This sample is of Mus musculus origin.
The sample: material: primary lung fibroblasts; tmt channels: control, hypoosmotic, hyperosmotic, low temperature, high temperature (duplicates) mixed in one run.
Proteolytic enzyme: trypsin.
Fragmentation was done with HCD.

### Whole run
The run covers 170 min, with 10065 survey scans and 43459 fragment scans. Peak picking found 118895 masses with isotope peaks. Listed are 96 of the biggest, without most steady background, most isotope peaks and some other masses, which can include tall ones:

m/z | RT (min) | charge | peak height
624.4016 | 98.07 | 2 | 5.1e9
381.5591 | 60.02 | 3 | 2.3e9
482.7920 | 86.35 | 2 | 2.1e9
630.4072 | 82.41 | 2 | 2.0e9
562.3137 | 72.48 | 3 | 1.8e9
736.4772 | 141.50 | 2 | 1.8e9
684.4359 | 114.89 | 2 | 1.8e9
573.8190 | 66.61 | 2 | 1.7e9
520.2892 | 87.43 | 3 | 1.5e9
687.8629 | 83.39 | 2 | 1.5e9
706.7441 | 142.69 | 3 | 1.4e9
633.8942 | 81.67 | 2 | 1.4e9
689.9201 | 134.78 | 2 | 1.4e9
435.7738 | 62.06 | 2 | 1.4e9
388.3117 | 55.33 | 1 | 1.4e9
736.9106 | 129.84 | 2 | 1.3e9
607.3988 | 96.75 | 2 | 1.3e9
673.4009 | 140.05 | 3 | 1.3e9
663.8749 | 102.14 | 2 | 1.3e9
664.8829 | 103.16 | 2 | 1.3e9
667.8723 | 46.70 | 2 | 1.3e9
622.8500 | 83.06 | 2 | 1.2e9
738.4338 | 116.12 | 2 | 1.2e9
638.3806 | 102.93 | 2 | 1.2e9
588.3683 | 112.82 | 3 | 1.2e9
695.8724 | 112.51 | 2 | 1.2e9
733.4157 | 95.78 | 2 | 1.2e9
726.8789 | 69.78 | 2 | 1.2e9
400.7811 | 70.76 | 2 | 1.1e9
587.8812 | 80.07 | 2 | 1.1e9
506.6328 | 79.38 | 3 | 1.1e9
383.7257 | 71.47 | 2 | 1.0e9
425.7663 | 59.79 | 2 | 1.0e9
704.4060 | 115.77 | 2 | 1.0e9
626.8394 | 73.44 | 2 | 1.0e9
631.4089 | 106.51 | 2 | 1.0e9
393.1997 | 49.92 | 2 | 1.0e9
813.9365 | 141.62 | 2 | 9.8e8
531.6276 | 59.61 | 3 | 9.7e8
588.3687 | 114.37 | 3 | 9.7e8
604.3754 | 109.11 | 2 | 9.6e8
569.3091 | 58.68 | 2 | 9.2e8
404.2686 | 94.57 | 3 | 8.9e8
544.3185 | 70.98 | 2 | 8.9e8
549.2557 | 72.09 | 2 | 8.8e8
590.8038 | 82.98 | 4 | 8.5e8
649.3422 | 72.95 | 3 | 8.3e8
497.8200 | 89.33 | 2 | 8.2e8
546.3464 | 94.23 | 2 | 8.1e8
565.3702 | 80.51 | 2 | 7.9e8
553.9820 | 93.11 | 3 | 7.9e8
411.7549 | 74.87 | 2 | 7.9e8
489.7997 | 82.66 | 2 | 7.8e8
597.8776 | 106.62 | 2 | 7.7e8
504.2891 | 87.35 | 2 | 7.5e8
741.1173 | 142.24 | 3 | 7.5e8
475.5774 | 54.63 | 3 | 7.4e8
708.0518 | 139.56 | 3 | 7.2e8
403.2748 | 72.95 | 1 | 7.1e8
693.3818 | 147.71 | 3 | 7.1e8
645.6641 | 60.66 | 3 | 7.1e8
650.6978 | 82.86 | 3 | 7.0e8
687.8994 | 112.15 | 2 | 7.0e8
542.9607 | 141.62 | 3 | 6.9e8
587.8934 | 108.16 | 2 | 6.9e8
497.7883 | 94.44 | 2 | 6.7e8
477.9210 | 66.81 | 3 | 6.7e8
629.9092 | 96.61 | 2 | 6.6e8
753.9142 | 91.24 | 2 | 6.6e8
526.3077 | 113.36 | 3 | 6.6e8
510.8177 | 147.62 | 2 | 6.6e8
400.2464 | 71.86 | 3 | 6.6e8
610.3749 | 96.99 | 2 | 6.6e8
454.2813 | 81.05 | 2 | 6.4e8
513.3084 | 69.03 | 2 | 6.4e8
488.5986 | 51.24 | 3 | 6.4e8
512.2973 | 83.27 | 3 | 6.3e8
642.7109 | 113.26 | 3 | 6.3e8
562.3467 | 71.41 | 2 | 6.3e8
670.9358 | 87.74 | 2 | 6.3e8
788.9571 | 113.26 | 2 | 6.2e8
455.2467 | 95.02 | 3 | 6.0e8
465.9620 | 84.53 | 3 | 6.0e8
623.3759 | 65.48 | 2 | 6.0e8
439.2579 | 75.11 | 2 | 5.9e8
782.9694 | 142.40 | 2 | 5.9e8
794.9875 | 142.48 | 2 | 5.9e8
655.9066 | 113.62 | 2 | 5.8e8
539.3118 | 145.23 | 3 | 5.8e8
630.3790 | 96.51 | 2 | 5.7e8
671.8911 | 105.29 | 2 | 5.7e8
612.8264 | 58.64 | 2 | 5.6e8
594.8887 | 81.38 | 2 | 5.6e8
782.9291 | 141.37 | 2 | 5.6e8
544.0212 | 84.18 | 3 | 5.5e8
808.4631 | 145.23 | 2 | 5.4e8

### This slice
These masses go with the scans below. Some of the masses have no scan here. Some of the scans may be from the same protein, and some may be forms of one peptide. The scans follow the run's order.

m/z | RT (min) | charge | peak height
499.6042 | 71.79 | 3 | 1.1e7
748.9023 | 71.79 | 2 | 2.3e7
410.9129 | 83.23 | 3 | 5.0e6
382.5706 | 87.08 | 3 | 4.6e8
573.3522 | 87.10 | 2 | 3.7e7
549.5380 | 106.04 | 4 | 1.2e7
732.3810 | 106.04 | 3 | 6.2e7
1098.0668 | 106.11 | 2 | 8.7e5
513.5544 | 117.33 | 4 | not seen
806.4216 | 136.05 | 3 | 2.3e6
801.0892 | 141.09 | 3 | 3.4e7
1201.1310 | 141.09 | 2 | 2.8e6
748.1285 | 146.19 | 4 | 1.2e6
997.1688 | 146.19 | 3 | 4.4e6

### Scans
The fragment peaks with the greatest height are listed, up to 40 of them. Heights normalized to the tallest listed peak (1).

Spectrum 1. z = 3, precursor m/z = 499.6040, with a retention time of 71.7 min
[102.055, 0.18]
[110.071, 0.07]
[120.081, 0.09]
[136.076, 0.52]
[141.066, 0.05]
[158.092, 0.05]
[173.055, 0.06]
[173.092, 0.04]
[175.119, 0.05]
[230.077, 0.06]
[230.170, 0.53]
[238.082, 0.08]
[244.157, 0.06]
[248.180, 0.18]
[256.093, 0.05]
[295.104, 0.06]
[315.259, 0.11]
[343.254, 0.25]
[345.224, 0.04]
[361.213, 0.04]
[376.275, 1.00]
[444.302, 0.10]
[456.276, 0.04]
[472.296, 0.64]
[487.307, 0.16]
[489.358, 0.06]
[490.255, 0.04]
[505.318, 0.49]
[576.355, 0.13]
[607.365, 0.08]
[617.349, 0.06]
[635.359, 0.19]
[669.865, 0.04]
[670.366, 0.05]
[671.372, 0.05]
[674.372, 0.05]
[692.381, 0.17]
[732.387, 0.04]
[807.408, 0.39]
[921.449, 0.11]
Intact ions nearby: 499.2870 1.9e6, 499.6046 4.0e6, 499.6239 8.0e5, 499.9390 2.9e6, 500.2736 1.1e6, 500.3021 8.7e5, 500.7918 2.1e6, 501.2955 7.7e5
Best match: [TMT6plex]-LEYGDNAEK[TMT6plex]
Certainty: 0.99
Fragment assignments:
y1	376.275
b2	472.296
tag ion	230.170
immonium Y	136.076
y2	505.318
b5	807.408
b1	343.254
b3	635.359
immonium E	102.055
b4	692.381
y2-H2O	487.307
y3	576.355
a1	315.259
b6	921.449
a2	444.302
a3	607.365
int GD	173.055
b3-H2O	617.349
int DN	230.077
y2-H2O^2+	244.157
b4-H2O	674.372

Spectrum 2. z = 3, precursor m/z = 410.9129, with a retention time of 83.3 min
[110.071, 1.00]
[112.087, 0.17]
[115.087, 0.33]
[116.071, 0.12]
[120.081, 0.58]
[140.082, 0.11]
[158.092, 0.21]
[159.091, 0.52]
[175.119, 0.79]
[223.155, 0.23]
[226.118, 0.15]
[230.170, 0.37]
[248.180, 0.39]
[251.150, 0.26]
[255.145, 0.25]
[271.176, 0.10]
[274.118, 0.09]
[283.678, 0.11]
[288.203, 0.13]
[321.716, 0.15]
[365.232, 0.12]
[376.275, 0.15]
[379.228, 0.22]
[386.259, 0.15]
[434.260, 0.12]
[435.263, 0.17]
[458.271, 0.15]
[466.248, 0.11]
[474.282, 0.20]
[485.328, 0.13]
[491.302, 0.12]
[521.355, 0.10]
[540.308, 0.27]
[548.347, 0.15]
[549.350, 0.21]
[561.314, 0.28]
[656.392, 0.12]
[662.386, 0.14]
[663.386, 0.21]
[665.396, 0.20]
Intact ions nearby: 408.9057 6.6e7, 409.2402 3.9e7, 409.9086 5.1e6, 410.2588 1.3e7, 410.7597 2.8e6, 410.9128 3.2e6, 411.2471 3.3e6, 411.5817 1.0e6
Best match: [TMT6plex]-RGNLSWLR
Certainty: 0.99
Fragment assignments:
y1	175.119
immonium W	159.091
tag ion	230.170
y4	561.314
b3-NH3	540.308
b5^2+	379.228
y1-NH3	158.092
y3	474.282
immonium R-NH3	112.087
y2	288.203
y5-H2O	656.392
y2-NH3	271.176

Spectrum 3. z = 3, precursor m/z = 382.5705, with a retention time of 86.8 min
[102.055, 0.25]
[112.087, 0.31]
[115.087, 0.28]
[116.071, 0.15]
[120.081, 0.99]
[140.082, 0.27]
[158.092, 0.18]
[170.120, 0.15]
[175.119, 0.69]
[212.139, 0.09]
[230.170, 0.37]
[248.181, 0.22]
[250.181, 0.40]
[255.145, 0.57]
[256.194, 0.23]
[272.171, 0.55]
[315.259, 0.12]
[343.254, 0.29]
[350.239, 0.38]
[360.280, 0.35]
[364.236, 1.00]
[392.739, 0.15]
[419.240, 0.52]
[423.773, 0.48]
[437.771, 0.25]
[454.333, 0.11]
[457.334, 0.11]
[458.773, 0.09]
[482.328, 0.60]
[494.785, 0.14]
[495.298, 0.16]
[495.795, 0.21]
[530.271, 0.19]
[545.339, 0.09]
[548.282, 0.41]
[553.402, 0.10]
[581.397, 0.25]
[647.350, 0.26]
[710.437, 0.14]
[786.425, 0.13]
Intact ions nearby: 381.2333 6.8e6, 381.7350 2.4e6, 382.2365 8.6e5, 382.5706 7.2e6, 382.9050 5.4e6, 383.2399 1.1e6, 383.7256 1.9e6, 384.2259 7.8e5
Best match: [TMT6plex]-LRVEFPR
Certainty: 0.99
Fragment assignments:
b4^2+	364.236
immonium F	120.081
y1	175.119
b2-NH3	482.328
y2-NH3	255.145
y2	272.171
y3	419.240
y4	548.282
b2^2+	250.181
tag ion	230.170
immonium R-NH3	112.087
b1	343.254
y5	647.350
immonium E	102.055
b3-NH3	581.397
b5^2+	437.771
y4-H2O	530.271
y1-NH3	158.092
b4-NH3	710.437
y6-NH3	786.425
a1	315.259

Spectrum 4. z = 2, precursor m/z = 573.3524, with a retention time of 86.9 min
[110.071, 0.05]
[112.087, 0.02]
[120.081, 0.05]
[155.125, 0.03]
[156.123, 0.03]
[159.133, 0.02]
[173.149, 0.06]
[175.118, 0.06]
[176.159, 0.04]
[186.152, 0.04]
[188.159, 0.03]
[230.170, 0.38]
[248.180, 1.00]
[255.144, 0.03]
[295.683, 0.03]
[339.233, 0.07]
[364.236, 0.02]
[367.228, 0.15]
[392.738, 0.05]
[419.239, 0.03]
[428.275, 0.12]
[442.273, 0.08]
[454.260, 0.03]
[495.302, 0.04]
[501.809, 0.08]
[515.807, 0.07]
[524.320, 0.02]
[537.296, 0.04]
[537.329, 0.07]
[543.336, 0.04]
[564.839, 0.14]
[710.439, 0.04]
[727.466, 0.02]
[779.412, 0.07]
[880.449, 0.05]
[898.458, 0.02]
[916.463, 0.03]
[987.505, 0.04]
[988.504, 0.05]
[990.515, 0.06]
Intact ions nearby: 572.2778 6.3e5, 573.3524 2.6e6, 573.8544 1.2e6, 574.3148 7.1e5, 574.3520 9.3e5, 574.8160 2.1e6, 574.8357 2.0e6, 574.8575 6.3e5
Same neutral mass as scan 3, at another charge and at about the same time. The peaks in common include scan 3's b4^2+, y1 and y3.
Best match: [TMT6plex]-LRVEFPR
Certainty: 0.70
Fragment assignments:
tag ion	230.170
precursor-NH3^2+	564.839
y1	175.118
immonium F	120.081
b4-NH3	710.439
y2-NH3	255.144
y3	419.239
b4^2+	364.236
immonium R-NH3	112.087
b4	727.466

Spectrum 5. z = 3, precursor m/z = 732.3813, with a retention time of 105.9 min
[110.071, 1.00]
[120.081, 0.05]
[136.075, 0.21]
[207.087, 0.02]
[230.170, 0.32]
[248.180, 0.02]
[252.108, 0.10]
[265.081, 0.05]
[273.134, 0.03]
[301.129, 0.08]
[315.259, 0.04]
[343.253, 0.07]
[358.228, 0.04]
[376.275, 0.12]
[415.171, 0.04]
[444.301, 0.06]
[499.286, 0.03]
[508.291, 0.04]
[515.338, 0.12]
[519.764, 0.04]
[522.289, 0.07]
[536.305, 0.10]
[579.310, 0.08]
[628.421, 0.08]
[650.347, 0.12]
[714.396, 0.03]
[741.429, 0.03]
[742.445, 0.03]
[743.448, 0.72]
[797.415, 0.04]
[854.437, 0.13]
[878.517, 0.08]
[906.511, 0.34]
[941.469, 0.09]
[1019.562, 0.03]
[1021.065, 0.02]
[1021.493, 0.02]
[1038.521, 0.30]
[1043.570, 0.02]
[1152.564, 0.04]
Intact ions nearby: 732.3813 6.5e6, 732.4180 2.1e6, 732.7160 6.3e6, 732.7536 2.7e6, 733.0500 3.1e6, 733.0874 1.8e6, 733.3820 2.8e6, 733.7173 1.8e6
Best match: [TMT6plex]-LTALDYHNPSGFNC[Carbamidomethyl]K[TMT6plex]
Certainty: 0.99
Fragment assignments:
immonium H	110.071
b5	743.448
b6	906.511
tag ion	230.170
y7	1038.521
immonium Y	136.075
y5	854.437
b3	515.338
y1	376.275
y3	650.347
y2	536.305
int HN	252.108
y6	941.469
b8^2+	579.310
a6	878.517
int YH	301.129
b4	628.421
b1	343.253
b7^2+	522.289
b2	444.301
immonium F	120.081
y8	1152.564
y7^2+	519.764
y4	797.415
int YHN	415.171
a1	315.259
int YH-CO	273.134
y7-NH3	1021.493
b7	1043.570

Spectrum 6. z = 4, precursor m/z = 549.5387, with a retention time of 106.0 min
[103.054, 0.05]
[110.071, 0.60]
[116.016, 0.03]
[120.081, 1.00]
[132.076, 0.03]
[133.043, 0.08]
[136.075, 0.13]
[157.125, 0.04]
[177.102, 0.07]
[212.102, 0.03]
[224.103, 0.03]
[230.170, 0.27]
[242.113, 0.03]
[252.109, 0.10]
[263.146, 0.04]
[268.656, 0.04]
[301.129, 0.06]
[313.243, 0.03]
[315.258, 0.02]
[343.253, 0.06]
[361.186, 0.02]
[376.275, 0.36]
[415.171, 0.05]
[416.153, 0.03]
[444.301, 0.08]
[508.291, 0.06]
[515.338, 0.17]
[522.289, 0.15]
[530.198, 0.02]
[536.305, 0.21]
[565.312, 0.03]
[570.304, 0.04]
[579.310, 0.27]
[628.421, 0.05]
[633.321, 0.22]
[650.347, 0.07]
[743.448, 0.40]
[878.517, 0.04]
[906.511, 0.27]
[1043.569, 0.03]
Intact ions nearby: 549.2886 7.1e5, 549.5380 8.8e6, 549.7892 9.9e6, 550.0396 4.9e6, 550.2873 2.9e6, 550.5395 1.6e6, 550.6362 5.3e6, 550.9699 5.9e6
Same neutral mass as scan 5, in a different charge state and at about the same time. The peaks in common include that scan's b5, b6, b7, b7^2+, b8^2+, y1, y2 and y3.
Best match: [TMT6plex]-LTALDYHNPSGFNC[Carbamidomethyl]K[TMT6plex]
Certainty: 0.99
Fragment assignments:
immonium F	120.081
immonium H	110.071
b5	743.448
y1	376.275
b8^2+	579.310
b6	906.511
tag ion	230.170
y3-NH3	633.321
y2	536.305
b3	515.338
b7^2+	522.289
immonium Y	136.075
int HN	252.109
b2	444.301
immonium C(cam)	133.043
y3	650.347
int YH	301.129
b1	343.253
int YHN	415.171
b4	628.421
y2^2+	268.656
b8-H2O^2+	570.304
a6	878.517
b7	1043.569
int PSG	242.113
int NP	212.102
int PSG-H2O	224.103
int DYH	416.153
int DYHN	530.198
a1	315.258

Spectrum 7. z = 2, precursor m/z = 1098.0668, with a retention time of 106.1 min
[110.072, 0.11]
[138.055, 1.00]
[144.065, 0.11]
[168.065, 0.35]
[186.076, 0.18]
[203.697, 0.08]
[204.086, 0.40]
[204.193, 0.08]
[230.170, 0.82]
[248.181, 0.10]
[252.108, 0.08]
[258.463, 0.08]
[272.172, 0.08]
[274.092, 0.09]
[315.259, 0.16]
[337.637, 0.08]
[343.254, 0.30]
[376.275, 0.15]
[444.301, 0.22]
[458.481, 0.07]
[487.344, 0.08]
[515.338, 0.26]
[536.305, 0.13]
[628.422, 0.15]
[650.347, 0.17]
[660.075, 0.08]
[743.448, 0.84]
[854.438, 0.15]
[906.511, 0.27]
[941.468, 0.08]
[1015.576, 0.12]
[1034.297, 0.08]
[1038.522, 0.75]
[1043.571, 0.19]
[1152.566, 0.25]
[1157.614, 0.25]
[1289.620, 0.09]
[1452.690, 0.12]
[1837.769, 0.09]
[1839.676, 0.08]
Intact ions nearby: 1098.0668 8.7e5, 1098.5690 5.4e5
The same neutral mass as scan 5, in a different charge state and at about the same time. Recurring here: that scan's b7, y1, y2, y3, y5, y6, y7 and y8.
Best match: [TMT6plex]-LTALDYHNPSGFNC[Carbamidomethyl]K[TMT6plex]
Certainty: 0.99
Fragment assignments:
b5	743.448
tag ion	230.170
y7	1038.522
b1	343.254
b6	906.511
b3	515.338
b8	1157.614
y8	1152.566
b2	444.301
b7	1043.571
y3	650.347
a1	315.259
b4	628.422
y1	376.275
y5	854.438
y2	536.305
a7	1015.576
y10	1452.690
immonium H	110.072
y9	1289.620
int HN	252.108
a3	487.344
y6	941.468

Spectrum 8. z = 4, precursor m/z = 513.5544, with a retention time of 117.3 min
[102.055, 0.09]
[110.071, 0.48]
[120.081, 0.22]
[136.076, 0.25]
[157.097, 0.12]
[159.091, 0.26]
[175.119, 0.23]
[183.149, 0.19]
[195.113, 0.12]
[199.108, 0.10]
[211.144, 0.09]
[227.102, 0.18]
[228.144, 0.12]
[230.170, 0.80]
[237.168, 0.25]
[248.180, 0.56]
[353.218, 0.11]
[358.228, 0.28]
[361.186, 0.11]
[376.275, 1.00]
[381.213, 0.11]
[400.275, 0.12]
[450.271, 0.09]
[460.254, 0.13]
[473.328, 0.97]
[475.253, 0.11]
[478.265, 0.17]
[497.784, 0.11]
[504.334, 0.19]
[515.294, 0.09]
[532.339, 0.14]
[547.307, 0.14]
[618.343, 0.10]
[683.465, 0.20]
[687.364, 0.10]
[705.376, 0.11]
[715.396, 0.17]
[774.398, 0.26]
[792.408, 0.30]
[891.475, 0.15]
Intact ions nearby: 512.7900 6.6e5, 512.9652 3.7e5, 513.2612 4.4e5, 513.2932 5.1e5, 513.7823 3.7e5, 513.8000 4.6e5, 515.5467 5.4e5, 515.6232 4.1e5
Best match: [TMT6plex]-AGPYSSVPPPSVPLPK[TMT6plex]
Certainty: 0.99
Fragment assignments:
y1	376.275
y2	473.328
tag ion	230.170
b6	792.408
b2	358.228
b6-H2O	774.398
immonium Y	136.076
y2^2+	237.168
y4	683.465
int PL-CO	183.149
int PPPSV	478.265
b7	891.475
y8^2+	532.339
int PP	195.113
int SVPP	381.213
b5	705.376
b4	618.343
b5-H2O	687.364
int PL	211.144

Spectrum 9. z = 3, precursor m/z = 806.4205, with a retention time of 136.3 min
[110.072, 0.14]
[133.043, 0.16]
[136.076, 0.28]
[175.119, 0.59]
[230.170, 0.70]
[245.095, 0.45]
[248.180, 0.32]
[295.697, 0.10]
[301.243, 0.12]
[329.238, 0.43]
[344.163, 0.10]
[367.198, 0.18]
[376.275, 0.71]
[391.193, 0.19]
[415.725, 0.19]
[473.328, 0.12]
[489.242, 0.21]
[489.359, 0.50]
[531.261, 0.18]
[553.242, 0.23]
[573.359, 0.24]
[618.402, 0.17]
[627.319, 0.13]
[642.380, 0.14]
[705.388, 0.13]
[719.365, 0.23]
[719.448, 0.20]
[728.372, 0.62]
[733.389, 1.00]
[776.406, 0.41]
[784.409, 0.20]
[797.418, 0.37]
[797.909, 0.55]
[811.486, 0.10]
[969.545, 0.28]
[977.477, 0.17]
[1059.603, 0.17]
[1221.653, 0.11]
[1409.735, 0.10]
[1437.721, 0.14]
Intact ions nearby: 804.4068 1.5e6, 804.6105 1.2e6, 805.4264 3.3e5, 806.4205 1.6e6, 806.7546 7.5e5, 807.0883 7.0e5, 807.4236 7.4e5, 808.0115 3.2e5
Best match: [TMT6plex]-VPFC[Carbamidomethyl]PM[Oxidation]VGSEVYSTEIK[TMT6plex]
Certainty: 0.99
Fragment assignments:
b4	733.389
y1	376.275
tag ion	230.170
y2	489.359
b1	329.238
immonium Y	136.076
y6	969.545
b3	573.359
y4	719.448
y3	618.402
b6	977.477
immonium C(cam)	133.043
a1	301.243
int PM[Oxidation]V	344.163

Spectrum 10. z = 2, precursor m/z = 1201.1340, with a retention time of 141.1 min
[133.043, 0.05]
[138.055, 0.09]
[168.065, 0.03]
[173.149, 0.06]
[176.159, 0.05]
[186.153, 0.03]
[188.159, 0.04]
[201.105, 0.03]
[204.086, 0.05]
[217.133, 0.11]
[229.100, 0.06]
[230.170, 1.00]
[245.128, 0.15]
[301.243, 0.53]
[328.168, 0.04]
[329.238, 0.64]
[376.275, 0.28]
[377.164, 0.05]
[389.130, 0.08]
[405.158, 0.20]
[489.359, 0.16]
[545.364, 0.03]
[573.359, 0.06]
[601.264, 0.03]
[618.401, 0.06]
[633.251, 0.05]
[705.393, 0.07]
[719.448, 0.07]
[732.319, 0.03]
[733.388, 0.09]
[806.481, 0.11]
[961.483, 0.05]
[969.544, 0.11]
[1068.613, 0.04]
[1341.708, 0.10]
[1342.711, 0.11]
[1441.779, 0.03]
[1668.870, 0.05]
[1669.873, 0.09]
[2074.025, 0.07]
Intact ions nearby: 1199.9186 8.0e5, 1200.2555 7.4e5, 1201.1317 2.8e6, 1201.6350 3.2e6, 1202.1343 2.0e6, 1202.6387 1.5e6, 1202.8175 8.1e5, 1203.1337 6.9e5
Compared with scan 9, the neutral mass is about 15.99 Da lighter. Shared peaks include that scan's b1, b3, b4, y1, y2, y3, y4 and y6. Moved by the same mass: scan 9's b6 to 961.483.
Best match: [TMT6plex]-VPFC[Carbamidomethyl]PMVGSEVYSTEIK[TMT6plex]
Certainty: 0.99
Fragment assignments:
tag ion	230.170
b1	329.238
a1	301.243
y1	376.275
int PFC[Carbamidomethyl]	405.158
y2	489.359
int PF	245.128
y5	806.481
y10 isotope	1342.711
int PF-CO	217.133
y6	969.544
y10	1341.708
y13 isotope	1669.873
b4	733.388
int C[Carbamidomethyl]PM	389.130
a4	705.393
y4	719.448
y3	618.401
int PM	229.100
b3	573.359
immonium C(cam)	133.043
int PFC[Carbamidomethyl]PM	633.251
y13	1668.870
b6	961.483
y7	1068.613
int PMV	328.168
int PFC[Carbamidomethyl]PMV	732.319
a3	545.364
int PMVGSE	601.264
int PM-CO	201.105

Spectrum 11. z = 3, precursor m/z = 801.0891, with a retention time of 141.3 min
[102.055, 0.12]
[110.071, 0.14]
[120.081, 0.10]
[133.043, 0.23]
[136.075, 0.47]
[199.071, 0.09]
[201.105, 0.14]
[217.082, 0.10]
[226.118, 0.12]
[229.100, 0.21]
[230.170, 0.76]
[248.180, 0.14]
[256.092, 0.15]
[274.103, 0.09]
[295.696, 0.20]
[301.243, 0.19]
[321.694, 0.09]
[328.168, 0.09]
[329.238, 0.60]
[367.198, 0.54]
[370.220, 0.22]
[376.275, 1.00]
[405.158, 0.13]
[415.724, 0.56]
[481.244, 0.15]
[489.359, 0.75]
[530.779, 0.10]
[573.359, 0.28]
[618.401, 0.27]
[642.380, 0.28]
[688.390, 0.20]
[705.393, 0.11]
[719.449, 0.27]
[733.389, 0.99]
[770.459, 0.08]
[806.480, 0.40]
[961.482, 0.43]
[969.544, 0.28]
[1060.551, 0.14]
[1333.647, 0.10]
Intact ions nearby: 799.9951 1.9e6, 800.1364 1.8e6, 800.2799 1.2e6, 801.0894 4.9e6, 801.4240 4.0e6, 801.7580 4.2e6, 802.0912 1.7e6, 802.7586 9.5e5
Same neutral mass as scan 10, in a different charge state and at about the same time. The peaks in common include scan 10's b4, b6, y1, y2, y3, y4, y5 and y6.
Best match: [TMT6plex]-VPFC[Carbamidomethyl]PMVGSEVYSTEIK[TMT6plex]
Certainty: 0.99
Fragment assignments:
y1	376.275
b4	733.389
tag ion	230.170
y2	489.359
b1	329.238
immonium Y	136.075
b6	961.482
y5	806.480
b3	573.359
y6	969.544
y3	618.401
y4	719.449
immonium C(cam)	133.043
int PM	229.100
a1	301.243
int GSE-H2O	256.092
b7	1060.551
int PM-CO	201.105
int PFC[Carbamidomethyl]	405.158
immonium E	102.055
a4	705.393
int SE	217.082
immonium F	120.081
b10	1333.647
int SE-H2O	199.071
int PMV	328.168
int GSE	274.103

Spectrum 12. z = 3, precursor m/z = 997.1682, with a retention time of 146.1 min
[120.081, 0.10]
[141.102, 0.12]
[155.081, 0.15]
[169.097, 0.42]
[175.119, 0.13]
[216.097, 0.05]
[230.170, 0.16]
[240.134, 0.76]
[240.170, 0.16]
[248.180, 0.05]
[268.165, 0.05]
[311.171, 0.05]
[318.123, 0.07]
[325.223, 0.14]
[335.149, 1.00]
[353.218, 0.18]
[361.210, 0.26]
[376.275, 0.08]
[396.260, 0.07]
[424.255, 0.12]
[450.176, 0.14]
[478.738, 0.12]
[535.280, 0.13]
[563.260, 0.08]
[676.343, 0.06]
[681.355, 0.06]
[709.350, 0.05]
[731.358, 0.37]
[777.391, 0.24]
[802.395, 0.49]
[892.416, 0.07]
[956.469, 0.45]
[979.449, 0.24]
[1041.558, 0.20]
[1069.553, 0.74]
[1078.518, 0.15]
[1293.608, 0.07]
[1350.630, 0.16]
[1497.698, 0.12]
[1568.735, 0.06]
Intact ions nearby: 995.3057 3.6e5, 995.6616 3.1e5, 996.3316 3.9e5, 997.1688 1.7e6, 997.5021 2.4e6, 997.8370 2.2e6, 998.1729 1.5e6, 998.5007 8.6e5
Best match: [TMT6plex]-MPGTDAPGIPAALAFGSQVSDTLLDC[Carbamidomethyl]R
Certainty: 0.99
Fragment assignments:
y2	335.149
int PAA	240.134
b9	1069.553
b6	802.395
b8	956.469
int AP	169.097
b5	731.358
b1	361.210
y6	777.391
y8	979.449
a9	1041.558
int IPAA	353.218
tag ion	230.170
y12	1350.630
y9	1078.518
int PG	155.081
y3	450.176
y1	175.119
int PAALA	424.255
int AP-CO	141.102
y13	1497.698
immonium F	120.081
y4	563.260
y2-NH3	318.123
y11	1293.608
y7	892.416
y14	1568.735
y5	676.343
int PGI	268.165
int SQ	216.097

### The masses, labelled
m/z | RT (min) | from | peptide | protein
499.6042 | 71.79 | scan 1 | [TMT6plex]-LEYGDNAEK[TMT6plex] | RTRAF
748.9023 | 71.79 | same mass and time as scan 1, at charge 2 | [TMT6plex]-LEYGDNAEK[TMT6plex] | RTRAF
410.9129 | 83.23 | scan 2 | [TMT6plex]-RGNLSWLR | Ostf1
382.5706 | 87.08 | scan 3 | [TMT6plex]-LRVEFPR | Srsf1 (or a close relative)
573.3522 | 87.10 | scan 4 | [TMT6plex]-LRVEFPR (uncertain) | Srsf1 (or a close relative), if the peptide is right
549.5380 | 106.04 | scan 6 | [TMT6plex]-LTALDYHNPSGFNC[Carbamidomethyl]K[TMT6plex] | RTRAF
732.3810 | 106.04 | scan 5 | [TMT6plex]-LTALDYHNPSGFNC[Carbamidomethyl]K[TMT6plex] | RTRAF
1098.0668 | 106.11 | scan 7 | [TMT6plex]-LTALDYHNPSGFNC[Carbamidomethyl]K[TMT6plex] | RTRAF
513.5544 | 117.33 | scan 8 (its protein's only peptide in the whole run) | [TMT6plex]-AGPYSSVPPPSVPLPK[TMT6plex] | Nolc1 (rests on one peptide)
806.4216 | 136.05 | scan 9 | [TMT6plex]-VPFC[Carbamidomethyl]PM[Oxidation]VGSEVYSTEIK[TMT6plex] | Ruvbl1
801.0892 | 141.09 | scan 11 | [TMT6plex]-VPFC[Carbamidomethyl]PMVGSEVYSTEIK[TMT6plex] | Ruvbl1
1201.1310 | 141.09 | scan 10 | [TMT6plex]-VPFC[Carbamidomethyl]PMVGSEVYSTEIK[TMT6plex] | Ruvbl1
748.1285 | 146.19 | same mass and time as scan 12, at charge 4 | [TMT6plex]-MPGTDAPGIPAALAFGSQVSDTLLDC[Carbamidomethyl]R | Dctn1
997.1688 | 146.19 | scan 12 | [TMT6plex]-MPGTDAPGIPAALAFGSQVSDTLLDC[Carbamidomethyl]R | Dctn1

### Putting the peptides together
- Scans 1, 5, 6 and 7: 2 peptides of RNA transcription, translation and transport factor protein (RTRAF, Q9CQE8). These scans cover residues 6-20 and 90-98 of its 244 residues.